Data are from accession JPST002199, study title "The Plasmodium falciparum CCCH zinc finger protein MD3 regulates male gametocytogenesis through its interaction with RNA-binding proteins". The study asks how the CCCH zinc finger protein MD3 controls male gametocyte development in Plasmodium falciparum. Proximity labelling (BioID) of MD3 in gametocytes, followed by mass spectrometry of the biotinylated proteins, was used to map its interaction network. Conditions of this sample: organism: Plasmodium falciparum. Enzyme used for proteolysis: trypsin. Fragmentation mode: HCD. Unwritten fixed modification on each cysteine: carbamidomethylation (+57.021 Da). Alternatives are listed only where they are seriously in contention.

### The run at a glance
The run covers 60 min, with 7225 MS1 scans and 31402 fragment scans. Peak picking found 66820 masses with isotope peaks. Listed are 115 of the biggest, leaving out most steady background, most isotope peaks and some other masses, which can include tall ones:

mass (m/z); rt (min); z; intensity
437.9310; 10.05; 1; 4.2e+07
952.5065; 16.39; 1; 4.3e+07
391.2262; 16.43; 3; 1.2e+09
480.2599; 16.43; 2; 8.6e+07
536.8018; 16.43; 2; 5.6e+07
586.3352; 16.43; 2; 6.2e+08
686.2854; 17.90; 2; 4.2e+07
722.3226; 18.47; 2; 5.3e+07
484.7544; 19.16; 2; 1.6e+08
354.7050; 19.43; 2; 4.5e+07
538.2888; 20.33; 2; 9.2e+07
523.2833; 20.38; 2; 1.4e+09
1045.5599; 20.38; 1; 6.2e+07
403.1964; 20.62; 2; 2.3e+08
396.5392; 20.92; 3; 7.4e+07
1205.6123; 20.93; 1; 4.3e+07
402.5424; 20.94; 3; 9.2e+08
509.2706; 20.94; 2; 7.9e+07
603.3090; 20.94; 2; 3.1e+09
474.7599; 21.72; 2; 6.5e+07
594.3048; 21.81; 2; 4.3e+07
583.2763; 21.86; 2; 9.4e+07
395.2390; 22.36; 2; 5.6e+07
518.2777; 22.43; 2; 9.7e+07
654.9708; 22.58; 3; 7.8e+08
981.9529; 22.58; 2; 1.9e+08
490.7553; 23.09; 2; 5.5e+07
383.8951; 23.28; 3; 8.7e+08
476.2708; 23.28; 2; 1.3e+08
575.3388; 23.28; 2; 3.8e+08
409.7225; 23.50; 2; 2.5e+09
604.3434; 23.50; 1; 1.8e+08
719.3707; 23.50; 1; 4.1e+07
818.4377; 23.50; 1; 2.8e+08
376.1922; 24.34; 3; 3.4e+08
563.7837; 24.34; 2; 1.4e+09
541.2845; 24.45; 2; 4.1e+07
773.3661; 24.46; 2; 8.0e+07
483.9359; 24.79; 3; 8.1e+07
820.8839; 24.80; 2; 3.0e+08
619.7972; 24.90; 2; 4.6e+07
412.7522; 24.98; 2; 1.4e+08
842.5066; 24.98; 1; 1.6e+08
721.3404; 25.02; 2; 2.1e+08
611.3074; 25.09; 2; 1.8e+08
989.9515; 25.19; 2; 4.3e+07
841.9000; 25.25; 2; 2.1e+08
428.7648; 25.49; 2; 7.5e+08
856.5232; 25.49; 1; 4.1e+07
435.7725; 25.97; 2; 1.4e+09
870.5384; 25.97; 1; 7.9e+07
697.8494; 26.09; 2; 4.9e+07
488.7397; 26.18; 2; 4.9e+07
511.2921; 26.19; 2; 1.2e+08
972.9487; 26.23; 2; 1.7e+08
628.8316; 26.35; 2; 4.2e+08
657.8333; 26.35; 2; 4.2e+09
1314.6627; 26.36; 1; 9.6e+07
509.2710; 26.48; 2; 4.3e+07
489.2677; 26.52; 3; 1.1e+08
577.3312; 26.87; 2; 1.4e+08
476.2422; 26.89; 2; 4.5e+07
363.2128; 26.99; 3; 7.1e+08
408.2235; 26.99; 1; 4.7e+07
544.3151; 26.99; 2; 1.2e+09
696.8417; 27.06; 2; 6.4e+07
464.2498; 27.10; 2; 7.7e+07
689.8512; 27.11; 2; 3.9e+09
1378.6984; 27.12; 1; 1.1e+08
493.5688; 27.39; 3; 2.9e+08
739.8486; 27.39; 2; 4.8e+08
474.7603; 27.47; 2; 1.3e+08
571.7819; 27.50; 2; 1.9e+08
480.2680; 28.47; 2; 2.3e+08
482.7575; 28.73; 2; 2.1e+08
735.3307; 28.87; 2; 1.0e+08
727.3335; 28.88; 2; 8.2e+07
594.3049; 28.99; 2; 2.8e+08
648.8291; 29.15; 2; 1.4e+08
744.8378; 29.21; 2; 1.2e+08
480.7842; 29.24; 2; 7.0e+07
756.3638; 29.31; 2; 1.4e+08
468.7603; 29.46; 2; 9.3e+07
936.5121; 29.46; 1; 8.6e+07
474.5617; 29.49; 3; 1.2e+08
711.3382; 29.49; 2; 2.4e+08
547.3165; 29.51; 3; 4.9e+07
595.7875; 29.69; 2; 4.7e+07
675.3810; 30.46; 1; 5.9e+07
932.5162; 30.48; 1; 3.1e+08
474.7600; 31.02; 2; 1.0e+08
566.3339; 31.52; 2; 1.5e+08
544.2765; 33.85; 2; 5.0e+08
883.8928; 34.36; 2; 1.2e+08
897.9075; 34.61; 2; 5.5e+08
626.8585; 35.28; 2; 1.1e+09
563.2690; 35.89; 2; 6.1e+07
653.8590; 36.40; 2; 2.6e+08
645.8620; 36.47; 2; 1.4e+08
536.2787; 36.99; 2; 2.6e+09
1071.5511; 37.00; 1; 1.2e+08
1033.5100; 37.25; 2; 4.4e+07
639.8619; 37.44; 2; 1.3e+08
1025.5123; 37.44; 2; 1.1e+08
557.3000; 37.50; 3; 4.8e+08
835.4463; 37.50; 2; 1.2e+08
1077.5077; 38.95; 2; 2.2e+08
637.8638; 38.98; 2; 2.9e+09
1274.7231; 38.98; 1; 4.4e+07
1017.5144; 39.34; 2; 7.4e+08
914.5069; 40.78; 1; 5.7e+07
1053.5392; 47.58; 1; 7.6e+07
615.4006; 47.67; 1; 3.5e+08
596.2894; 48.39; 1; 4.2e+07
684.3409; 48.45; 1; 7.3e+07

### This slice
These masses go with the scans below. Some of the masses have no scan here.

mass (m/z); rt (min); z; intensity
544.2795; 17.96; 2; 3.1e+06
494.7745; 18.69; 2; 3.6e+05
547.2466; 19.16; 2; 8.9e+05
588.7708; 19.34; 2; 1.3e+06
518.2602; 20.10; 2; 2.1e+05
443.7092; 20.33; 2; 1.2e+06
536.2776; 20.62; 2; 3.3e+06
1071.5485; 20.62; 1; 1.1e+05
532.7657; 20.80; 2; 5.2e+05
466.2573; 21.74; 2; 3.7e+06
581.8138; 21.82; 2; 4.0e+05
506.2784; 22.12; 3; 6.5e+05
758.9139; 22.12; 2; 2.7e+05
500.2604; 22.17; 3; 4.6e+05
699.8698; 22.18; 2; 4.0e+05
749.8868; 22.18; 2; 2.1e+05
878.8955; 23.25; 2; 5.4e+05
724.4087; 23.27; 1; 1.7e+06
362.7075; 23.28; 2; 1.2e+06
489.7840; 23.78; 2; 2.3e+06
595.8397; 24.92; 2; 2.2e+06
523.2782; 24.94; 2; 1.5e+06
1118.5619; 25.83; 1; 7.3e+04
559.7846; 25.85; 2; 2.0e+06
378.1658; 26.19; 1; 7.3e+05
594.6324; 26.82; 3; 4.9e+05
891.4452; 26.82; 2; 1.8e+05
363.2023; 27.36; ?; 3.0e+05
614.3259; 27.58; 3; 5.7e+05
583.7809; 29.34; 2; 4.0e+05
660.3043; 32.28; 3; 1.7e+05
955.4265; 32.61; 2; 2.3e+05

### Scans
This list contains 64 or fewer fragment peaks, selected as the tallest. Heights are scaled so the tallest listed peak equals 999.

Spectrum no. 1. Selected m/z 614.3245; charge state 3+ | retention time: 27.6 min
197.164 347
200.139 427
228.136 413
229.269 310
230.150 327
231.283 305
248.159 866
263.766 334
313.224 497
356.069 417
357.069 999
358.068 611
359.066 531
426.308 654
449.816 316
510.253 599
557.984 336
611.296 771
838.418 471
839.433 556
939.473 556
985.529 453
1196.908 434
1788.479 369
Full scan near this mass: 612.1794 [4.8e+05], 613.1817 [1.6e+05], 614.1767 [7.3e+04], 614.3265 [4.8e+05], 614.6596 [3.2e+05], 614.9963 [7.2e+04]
Peak assignments: y(2) = 248.159, y(4) = 510.253, y(5) = 611.296, y(7) = 838.418, y(8) = 939.473, b(2) = 200.139, b(3) = 313.224, b(4) = 426.308, y(2)-H2O = 230.150, b(10)-H2O = 985.529, b(16)-NH3++ = 839.433
Best candidate: KAIISSNSTTNLTFDTK [0.99]

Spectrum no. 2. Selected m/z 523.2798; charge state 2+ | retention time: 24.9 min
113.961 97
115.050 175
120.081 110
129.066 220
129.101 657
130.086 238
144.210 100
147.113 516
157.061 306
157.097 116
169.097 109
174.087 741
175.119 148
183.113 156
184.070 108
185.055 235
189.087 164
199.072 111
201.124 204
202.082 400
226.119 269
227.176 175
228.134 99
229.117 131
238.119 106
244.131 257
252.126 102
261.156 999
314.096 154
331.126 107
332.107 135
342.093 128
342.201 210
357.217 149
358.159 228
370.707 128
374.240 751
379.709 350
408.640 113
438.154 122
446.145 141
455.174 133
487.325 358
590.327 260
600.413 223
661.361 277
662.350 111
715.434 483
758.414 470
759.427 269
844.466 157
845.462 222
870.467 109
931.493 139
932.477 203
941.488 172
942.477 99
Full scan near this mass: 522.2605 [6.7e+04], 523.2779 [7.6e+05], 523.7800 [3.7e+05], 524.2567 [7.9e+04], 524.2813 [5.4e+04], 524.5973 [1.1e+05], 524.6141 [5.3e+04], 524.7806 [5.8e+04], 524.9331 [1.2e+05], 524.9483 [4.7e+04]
Peak assignments: y(1) = 147.113, y(2) = 261.156, y(3) = 374.240, y(4) = 487.325, y(5) = 600.413, y(6) = 715.434, y(7) = 844.466, y(8) = 931.493, b(2) = 202.082, b(3) = 331.126, b(4) = 446.145, y(1)-H2O = 129.101, y(1)-NH3 = 130.086, y(2)-NH3 = 244.131, y(3)-NH3 = 357.217, b(2)-H2O = 184.070, b(2)-NH3 = 185.055, b(3)-NH3 = 314.096, a(2) = 174.087, internal DL-CO = 201.124, internal LI = 227.176, internal LN = 228.134, internal DL = 229.117, internal SED = 332.107, internal DLI = 342.201, internal EDL = 358.159
Best candidate: NSEDLILNK [0.99]

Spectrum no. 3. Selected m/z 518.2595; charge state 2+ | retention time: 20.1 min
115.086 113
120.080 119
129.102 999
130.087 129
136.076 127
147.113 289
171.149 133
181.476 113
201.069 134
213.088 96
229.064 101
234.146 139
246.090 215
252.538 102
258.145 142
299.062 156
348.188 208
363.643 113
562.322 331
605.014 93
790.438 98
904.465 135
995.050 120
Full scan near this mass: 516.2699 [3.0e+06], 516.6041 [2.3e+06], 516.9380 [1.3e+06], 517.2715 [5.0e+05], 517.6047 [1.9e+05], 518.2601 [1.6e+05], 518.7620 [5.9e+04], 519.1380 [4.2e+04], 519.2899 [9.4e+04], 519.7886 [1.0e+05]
Peak assignments: y(1) = 147.113, y(2) = 234.146, y(3) = 348.188, y(5) = 562.322, y(7) = 790.438, y(8) = 904.465, b(2) = 246.090, y(1)-H2O = 129.102, y(1)-NH3 = 130.087, b(2)-NH3 = 229.064
Best candidate: MNEVTLNSK [0.99]

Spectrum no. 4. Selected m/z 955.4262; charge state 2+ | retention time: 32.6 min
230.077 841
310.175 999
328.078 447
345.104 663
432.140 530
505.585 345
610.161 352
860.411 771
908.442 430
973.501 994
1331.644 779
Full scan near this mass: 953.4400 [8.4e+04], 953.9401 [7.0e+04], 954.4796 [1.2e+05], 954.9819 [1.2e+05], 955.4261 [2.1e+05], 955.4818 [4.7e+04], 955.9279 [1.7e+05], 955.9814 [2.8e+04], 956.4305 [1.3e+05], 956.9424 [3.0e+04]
Peak assignments: y(2) = 310.175, y(7) = 860.411, y(8) = 973.501, y(12) = 1331.644, b(2) = 230.077, b(3) = 345.104, b(4) = 432.140, b(3)-NH3 = 328.078
Best candidate: NDDSFGDSVISNSYVYK [0.90]

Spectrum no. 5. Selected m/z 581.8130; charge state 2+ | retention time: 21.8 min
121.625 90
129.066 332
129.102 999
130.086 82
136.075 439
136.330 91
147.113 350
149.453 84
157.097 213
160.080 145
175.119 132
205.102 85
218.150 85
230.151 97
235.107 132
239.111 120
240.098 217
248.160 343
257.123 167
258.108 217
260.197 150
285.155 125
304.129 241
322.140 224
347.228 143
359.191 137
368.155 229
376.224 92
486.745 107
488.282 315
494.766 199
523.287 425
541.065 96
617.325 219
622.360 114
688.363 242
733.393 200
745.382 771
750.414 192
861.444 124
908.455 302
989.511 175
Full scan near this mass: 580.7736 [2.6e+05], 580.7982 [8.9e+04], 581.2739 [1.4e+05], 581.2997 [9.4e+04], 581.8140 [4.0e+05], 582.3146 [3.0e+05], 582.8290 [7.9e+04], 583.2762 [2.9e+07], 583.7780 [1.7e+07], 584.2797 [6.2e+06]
Peak assignments: y(1) = 147.113, y(2) = 248.160, y(3) = 376.224, y(4) = 523.287, y(5) = 622.360, y(6) = 750.414, b(2) = 157.097, b(3) = 285.155, y(1)-NH3 = 130.086, y(2)-H2O = 230.151, y(3)-NH3 = 359.191, y(6)-NH3 = 733.393, y(7)-NH3 = 861.444, y(8)-NH3 = 989.511, y(8)-H2O++ = 494.766, a(2) = 129.102, internal QQ = 257.123
Best candidate: GVQQQVFQTK [0.99]

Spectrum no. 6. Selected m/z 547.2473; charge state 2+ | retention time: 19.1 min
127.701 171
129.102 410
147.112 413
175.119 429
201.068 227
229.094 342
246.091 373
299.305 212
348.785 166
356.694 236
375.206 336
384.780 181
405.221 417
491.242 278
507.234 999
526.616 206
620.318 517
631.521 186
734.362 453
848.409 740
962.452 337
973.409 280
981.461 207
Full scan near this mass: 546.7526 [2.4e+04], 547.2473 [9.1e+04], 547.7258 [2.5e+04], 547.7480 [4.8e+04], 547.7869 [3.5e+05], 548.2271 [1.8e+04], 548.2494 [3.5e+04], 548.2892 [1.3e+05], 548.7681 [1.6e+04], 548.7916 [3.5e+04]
Peak assignments: y(1) = 175.119, y(4) = 507.234, y(5) = 620.318, y(6) = 734.362, y(7) = 848.409, y(8) = 962.452, b(2) = 246.091, internal NN = 229.094
Best candidate: MNNNLSNMR [0.99]

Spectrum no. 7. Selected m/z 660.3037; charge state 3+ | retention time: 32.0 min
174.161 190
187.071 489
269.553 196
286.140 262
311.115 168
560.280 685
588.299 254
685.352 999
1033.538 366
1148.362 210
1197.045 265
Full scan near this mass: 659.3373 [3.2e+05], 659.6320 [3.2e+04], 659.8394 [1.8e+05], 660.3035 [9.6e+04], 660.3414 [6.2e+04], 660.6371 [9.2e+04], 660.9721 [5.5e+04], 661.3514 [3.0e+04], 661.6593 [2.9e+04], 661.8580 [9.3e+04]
Peak assignments: y(10)++ = 560.280, b(2) = 187.071
Best candidate: EGRGESENAGTNQETRSR with an M+1 precursor [0.60]

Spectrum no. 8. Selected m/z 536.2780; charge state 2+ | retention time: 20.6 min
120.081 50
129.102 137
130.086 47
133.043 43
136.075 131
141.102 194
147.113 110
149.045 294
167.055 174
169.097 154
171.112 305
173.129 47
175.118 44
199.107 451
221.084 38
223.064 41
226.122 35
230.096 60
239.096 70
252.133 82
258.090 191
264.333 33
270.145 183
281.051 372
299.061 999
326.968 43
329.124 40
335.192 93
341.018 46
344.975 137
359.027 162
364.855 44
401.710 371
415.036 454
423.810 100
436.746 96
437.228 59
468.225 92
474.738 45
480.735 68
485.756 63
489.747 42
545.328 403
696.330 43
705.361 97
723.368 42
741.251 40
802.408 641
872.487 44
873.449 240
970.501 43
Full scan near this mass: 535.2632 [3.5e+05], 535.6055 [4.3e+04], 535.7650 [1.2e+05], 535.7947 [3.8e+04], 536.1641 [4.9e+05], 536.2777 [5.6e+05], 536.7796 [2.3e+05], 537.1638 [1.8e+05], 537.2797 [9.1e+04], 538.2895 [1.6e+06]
Peak assignments: y(1) = 147.113, y(3) = 335.192, y(5) = 545.328, y(6) = 705.361, y(7) = 802.408, y(7)++ = 401.710, y(8) = 873.449, y(8)++ = 437.228, y(9) = 970.501, y(9)++ = 485.756, b(2) = 199.107, b(3) = 270.145, y(1)-H2O = 129.102, y(1)-NH3 = 130.086, b(3)-H2O = 252.133, a(2) = 171.112, internal PA-CO = 141.102, internal PA = 169.097, internal PC-CO = 230.096, internal PC = 258.090, internal PCPL = 468.225, immonium C(cam) = 133.043
Best candidate: TPAPCPLSTK [0.99]

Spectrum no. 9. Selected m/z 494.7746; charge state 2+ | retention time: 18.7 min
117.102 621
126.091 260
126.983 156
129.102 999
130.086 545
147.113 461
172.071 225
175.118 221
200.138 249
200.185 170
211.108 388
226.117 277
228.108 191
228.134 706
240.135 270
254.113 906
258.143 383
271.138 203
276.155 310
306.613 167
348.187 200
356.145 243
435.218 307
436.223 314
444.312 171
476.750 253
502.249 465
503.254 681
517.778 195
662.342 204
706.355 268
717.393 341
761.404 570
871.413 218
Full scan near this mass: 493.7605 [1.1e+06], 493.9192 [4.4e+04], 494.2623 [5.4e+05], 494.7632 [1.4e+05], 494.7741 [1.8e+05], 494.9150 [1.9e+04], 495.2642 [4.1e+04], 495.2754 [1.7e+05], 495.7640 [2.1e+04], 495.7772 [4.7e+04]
Peak assignments: y(1) = 147.113, y(3) = 348.187, y(4) = 435.218, y(6) = 662.342, y(7) = 761.404, b(2) = 228.134, y(1)-H2O = 129.102, y(1)-NH3 = 130.086, b(2)-NH3 = 211.108, a(2) = 200.138
Best candidate: VQVNISNSK [0.98]

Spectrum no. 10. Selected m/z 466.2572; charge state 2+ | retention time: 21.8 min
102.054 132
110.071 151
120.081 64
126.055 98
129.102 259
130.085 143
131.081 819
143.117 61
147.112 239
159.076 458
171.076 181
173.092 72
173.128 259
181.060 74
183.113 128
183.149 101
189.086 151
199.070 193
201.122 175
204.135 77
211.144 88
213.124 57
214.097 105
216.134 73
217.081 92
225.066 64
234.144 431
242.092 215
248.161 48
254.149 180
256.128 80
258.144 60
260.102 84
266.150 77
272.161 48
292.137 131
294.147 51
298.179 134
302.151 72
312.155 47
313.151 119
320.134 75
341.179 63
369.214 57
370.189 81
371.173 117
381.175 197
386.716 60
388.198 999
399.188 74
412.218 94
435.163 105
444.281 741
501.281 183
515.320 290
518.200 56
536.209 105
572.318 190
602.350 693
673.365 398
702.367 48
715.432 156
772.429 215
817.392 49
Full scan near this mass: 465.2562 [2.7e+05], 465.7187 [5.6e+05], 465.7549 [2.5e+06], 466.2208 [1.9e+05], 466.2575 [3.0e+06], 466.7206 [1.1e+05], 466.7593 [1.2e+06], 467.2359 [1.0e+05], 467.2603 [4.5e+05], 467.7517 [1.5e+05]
Peak assignments: y(1) = 147.112, y(2) = 234.144, y(4) = 444.281, y(5) = 515.320, y(6) = 602.350, y(7) = 715.432, b(2) = 217.081, y(1)-H2O = 129.102, y(1)-NH3 = 130.085, y(2)-H2O = 216.134, b(2)-H2O = 199.070, b(3)-H2O = 312.155, b(4)-H2O = 399.188, a(1) = 102.054, a(2) = 189.086, internal LSA-H2O = 254.149, internal SAP = 256.128, internal LSA = 272.161, internal LSAP = 369.214
Best candidate: ESLSAPISK [0.99]

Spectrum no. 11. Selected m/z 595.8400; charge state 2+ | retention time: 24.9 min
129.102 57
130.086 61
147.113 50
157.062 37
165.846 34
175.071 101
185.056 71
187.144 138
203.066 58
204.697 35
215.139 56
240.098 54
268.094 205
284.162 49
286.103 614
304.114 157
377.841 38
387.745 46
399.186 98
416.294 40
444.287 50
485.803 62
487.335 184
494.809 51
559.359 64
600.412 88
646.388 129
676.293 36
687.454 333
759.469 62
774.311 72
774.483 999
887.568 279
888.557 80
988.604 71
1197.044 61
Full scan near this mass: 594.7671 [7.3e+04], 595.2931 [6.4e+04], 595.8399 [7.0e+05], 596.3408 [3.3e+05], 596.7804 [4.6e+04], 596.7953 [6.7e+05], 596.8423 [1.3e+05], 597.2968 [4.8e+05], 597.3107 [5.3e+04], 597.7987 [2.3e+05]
Peak assignments: y(1) = 147.113, y(3) = 416.294, y(4) = 487.335, y(5) = 600.412, y(6) = 687.454, y(7) = 774.483, y(7)++ = 387.745, y(8) = 887.568, y(8)++ = 444.287, y(9) = 988.604, y(9)++ = 494.809, b(2) = 203.066, b(3) = 304.114, y(1)-H2O = 129.102, y(1)-NH3 = 130.086, y(9)-H2O++ = 485.803, b(2)-H2O = 185.056, b(3)-H2O = 286.103, b(4)-H2O = 399.186, a(2) = 175.071, internal TL-CO = 187.144, internal TL = 215.139
Best candidate: DSTLSSIAIRK [0.99]

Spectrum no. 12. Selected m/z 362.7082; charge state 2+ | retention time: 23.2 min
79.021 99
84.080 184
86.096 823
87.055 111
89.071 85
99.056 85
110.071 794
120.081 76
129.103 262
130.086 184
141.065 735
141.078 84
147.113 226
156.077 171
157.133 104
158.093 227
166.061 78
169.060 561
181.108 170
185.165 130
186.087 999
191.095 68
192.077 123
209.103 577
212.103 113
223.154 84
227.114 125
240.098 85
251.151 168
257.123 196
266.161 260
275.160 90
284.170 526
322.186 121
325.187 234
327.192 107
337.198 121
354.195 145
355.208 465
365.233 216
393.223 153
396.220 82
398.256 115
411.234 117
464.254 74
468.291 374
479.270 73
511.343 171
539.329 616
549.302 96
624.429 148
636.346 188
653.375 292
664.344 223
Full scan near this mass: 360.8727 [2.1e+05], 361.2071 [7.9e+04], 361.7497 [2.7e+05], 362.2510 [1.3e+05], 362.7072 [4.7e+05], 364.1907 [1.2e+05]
Peak assignments: y(1) = 147.113, y(2) = 284.170, y(3) = 355.208, y(4) = 468.291, y(5) = 539.329, y(6) = 653.375, y(6)++ = 327.192, b(2) = 186.087, b(3) = 257.123, y(1)-H2O = 129.103, y(1)-NH3 = 130.086, y(2)-H2O = 266.161, y(3)-H2O = 337.198, y(6)-NH3 = 636.346, b(2)-NH3 = 169.060, b(3)-NH3 = 240.098, a(2) = 158.093, p-NH3++ = 354.195, internal AH-CO = 181.108, internal AH = 209.103, internal LAH = 322.186, internal ALAH = 393.223, immonium K-NH3 = 84.080, immonium L/I = 86.096, immonium N = 87.055, immonium H = 110.071
Best candidate: ANALAHK [0.99]

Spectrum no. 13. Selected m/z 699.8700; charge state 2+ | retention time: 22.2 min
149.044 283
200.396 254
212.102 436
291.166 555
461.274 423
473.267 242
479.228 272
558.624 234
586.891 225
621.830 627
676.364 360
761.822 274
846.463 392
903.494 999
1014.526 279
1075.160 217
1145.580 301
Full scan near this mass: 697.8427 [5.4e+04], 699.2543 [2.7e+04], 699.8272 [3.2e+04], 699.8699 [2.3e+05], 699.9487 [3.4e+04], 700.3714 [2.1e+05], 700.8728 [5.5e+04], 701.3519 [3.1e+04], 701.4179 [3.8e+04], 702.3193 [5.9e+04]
Peak assignments: y(3) = 291.166, y(5) = 461.274, y(7) = 676.364, y(9) = 846.463, y(10) = 903.494, y(12) = 1145.580, y(13)++ = 621.830, y(11)-NH3 = 1014.526, b(5)-NH3 = 479.228, internal PN = 212.102
Best candidate: VGPNQGGLSQGLSGK [0.99]

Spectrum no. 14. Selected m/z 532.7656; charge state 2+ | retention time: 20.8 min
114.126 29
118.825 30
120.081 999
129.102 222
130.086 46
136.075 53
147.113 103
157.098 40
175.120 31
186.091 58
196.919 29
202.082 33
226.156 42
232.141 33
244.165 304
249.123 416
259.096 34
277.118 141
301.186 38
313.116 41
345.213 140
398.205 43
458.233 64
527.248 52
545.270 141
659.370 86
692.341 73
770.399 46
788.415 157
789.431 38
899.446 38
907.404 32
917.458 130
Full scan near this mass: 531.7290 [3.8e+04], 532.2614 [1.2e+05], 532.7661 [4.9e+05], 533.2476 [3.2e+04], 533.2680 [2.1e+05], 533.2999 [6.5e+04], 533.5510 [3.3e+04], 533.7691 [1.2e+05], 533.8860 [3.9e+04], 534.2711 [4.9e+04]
Peak assignments: y(1) = 147.113, y(2) = 244.165, y(3) = 345.213, y(6) = 659.370, y(7) = 788.415, y(8) = 917.458, b(2) = 277.118, y(1)-H2O = 129.102, y(1)-NH3 = 130.086, y(2)-H2O = 226.156, y(7)-H2O = 770.399, y(8)-H2O = 899.446, a(2) = 249.123, internal SN = 202.082, immonium F = 120.081
Best candidate: FEESNITPK [0.99]

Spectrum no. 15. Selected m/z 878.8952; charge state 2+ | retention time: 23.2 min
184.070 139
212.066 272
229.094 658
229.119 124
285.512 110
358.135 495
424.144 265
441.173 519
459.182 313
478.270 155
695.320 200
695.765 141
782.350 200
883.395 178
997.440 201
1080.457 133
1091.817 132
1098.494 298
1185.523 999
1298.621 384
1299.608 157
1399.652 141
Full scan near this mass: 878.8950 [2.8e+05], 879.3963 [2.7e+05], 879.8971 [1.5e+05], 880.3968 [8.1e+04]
Peak assignments: y(4) = 478.270, y(6) = 695.320, y(7) = 782.350, y(8) = 883.395, y(9) = 997.440, y(10) = 1098.494, y(11) = 1185.523, y(12) = 1298.621, y(13) = 1399.652, b(2) = 229.094, b(3) = 358.135, b(4) = 459.182, b(2)-NH3 = 212.066, b(4)-H2O = 441.173
Best candidate: NNETISTNTSGCSMIK [0.99]

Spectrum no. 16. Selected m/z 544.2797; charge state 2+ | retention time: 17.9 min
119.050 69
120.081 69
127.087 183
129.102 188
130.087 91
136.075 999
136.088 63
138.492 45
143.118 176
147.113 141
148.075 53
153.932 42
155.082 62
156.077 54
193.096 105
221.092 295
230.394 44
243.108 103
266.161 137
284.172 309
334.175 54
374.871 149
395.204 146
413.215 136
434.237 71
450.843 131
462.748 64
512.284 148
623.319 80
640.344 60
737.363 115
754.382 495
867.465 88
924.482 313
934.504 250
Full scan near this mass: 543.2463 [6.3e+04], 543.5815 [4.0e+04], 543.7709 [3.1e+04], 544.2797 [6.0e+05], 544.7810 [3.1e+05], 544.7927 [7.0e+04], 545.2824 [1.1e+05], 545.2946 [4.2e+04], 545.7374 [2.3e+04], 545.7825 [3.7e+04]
Peak assignments: y(1) = 147.113, y(2) = 284.172, y(3) = 413.215, y(4) = 512.284, y(5) = 640.344, y(6) = 754.382, y(7) = 867.465, y(7)++ = 434.237, y(8) = 924.482, y(8)++ = 462.748, b(2) = 221.092, b(3) = 334.175, y(1)-H2O = 129.102, y(1)-NH3 = 130.087, y(2)-H2O = 266.161, y(3)-H2O = 395.204, y(5)-NH3 = 623.319, y(6)-NH3 = 737.363, a(2) = 193.096, internal NQ = 243.108, immonium Y = 136.075
Best candidate: YGINQVEHK [0.99]

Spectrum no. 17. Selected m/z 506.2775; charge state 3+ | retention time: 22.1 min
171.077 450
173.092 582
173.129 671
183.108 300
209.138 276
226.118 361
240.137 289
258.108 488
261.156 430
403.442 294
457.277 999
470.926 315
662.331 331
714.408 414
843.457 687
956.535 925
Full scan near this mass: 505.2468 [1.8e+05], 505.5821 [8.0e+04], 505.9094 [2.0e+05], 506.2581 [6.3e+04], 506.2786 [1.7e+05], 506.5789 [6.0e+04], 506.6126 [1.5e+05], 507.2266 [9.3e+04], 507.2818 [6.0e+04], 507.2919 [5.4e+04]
Peak assignments: y(2) = 261.156, y(4) = 457.277, y(6) = 714.408, y(7) = 843.457, y(8) = 956.535, b(2) = 173.092
Best candidate: ATTSSILEEKPVNK [0.90]

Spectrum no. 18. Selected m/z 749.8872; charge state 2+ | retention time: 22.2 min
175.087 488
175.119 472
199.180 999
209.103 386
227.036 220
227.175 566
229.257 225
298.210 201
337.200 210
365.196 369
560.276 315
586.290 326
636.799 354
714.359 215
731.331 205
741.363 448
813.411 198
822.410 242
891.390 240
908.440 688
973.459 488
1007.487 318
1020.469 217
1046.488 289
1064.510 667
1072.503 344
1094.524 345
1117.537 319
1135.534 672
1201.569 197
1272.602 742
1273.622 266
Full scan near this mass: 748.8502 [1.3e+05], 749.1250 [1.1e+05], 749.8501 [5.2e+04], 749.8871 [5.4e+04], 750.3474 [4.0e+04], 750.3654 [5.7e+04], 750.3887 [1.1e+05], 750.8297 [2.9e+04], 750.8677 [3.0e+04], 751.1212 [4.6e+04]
Peak assignments: y(5) = 586.290, y(6) = 714.359, y(7) = 813.411, y(8) = 973.459, y(9) = 1072.503, y(10) = 1201.569, y(11) = 1272.602, y(11)++ = 636.799, b(2) = 227.175, b(3) = 298.210, b(10)-H2O++ = 560.276, a(2) = 199.180, p-NH3++ = 741.363
Best candidate: LIAEVCVQSHSQK [0.99]

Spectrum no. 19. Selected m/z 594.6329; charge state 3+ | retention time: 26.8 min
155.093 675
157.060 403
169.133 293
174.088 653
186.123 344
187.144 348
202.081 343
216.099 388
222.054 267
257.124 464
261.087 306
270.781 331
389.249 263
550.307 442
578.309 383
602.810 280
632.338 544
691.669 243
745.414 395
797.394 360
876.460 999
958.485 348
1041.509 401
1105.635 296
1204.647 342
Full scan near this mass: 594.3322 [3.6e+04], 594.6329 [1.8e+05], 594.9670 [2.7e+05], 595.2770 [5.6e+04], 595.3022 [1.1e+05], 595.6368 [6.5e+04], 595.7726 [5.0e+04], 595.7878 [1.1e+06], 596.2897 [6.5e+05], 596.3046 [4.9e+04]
Peak assignments: y(3) = 389.249, y(5) = 632.338, y(6) = 745.414, y(7) = 876.460, y(10) = 1204.647, y(10)++ = 602.810, b(2) = 202.081, a(2) = 174.088
Best candidate: NSYNVNTIMLDQNKK [0.90]

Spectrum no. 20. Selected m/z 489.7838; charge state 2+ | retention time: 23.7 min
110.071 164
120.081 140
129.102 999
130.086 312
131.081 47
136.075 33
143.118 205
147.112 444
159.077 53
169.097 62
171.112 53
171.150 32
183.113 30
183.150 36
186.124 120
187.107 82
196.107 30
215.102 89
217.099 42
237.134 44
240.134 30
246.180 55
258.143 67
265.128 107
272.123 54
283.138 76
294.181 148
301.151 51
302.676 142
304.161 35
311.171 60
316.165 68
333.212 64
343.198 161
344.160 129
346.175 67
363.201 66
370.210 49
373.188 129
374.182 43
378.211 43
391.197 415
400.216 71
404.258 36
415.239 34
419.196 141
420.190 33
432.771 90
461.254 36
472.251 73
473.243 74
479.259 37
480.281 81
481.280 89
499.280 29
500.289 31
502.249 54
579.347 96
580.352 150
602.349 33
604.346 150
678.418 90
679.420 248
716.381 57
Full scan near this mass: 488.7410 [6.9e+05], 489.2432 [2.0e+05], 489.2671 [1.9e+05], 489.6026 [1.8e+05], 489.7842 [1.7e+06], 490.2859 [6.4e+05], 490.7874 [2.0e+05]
Peak assignments: y(1) = 147.112, y(2) = 246.180, y(3) = 333.212, y(4) = 480.281, y(5) = 579.347, y(6) = 678.418, b(3) = 301.151, b(4) = 400.216, b(5) = 499.280, y(1)-H2O = 129.102, y(1)-NH3 = 130.086, b(3)-H2O = 283.138, immonium F = 120.081
Best candidate: DGKVVFSVK [0.99]

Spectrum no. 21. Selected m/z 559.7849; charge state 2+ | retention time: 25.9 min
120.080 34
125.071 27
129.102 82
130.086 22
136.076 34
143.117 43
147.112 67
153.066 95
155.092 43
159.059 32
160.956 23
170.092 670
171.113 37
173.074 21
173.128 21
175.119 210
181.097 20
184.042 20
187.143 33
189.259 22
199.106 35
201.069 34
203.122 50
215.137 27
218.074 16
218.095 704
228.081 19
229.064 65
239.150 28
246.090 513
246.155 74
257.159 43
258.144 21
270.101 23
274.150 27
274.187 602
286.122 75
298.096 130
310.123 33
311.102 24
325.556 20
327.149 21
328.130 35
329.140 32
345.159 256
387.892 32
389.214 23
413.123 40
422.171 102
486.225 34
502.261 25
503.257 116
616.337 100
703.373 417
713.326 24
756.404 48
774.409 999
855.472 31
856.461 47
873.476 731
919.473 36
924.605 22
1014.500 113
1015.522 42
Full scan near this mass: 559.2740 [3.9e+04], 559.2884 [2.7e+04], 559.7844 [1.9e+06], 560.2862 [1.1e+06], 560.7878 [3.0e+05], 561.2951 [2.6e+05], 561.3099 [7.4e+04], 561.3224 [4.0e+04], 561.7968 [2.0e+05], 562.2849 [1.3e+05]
Peak assignments: y(1) = 175.119, y(2) = 274.187, y(3) = 389.214, y(4) = 503.257, y(5) = 616.337, y(6) = 703.373, y(7) = 774.409, y(8) = 873.476, b(2) = 246.090, b(3) = 345.159, y(2)-NH3 = 257.159, y(4)-NH3 = 486.225, y(7)-H2O = 756.404, y(8)-H2O = 855.472, b(2)-H2O = 228.081, b(2)-NH3 = 229.064, b(3)-H2O = 327.149, b(3)-NH3 = 328.130, b(7)-NH3 = 713.326, a(2) = 218.095, internal VA-CO = 143.117, internal VA = 171.113, internal VAS = 258.144
Best candidate: NMVASINDVR [0.99]

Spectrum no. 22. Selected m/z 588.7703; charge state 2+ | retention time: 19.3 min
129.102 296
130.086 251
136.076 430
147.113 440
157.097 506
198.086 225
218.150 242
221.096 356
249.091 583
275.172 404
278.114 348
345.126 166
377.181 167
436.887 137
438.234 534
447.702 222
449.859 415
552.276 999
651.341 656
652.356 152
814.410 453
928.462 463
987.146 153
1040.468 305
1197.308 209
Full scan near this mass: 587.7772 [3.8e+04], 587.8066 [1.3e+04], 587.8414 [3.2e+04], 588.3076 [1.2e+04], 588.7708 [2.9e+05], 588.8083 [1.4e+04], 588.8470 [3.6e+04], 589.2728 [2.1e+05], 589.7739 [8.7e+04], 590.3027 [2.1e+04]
Peak assignments: y(1) = 147.113, y(2) = 218.150, y(3) = 275.172, y(4) = 438.234, y(5) = 552.276, y(6) = 651.341, y(7) = 814.410, y(8) = 928.462, b(2) = 249.091, y(1)-H2O = 129.102, y(1)-NH3 = 130.086, b(3)-H2O = 345.126, a(2) = 221.096, internal NY = 278.114, internal NYV = 377.181, immonium Y = 136.076
Best candidate: M[Oxidation]TNYVNYGAK [0.99]

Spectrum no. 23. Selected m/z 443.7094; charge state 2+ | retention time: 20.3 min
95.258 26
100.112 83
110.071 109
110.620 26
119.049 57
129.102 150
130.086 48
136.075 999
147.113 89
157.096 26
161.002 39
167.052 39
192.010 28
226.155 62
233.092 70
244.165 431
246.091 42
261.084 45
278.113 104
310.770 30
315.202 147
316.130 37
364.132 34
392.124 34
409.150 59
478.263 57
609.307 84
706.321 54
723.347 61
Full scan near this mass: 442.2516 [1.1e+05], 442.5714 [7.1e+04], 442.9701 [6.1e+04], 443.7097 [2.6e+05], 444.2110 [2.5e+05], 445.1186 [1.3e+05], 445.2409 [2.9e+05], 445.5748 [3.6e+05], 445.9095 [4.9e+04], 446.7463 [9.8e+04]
Peak assignments: y(1) = 147.113, y(2) = 244.165, y(3) = 315.202, y(4) = 478.263, y(5) = 609.307, y(6) = 723.347, b(2) = 278.113, b(3) = 409.150, y(1)-H2O = 129.102, y(1)-NH3 = 130.086, y(2)-H2O = 226.155, y(6)-NH3 = 706.321, b(2)-NH3 = 261.084, b(3)-NH3 = 392.124, internal NM = 246.091, immonium Y = 136.075
Best candidate: YNMYAPK [0.99]

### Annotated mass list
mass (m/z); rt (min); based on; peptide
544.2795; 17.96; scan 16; YGINQVEHK
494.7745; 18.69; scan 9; VQVNISNSK
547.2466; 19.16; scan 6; MNNNLSNMR
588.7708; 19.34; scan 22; M[Oxidation]TNYVNYGAK
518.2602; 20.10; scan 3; MNEVTLNSK
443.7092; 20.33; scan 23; YNMYAPK
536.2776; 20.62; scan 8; TPAPCPLSTK
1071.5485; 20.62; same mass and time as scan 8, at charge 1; TPAPCPLSTK
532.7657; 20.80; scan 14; FEESNITPK
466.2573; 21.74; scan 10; ESLSAPISK
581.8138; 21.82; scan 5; GVQQQVFQTK
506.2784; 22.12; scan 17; ATTSSILEEKPVNK
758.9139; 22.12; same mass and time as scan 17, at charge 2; ATTSSILEEKPVNK
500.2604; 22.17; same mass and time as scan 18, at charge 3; LIAEVCVQSHSQK
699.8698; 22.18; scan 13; VGPNQGGLSQGLSGK
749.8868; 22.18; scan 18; LIAEVCVQSHSQK
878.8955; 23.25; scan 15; NNETISTNTSGCSMIK
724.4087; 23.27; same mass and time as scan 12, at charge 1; ANALAHK
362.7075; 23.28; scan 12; ANALAHK
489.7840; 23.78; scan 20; DGKVVFSVK
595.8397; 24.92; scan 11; DSTLSSIAIRK
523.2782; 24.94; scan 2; NSEDLILNK
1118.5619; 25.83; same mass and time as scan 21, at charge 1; NMVASINDVR
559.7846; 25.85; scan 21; NMVASINDVR
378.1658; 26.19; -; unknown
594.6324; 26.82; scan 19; NSYNVNTIMLDQNKK
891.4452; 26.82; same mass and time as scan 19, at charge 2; NSYNVNTIMLDQNKK
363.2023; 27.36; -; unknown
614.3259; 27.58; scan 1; KAIISSNSTTNLTFDTK
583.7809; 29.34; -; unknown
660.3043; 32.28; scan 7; EGRGESENAGTNQETRSR with an M+1 precursor (uncertain)
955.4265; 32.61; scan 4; NDDSFGDSVISNSYVYK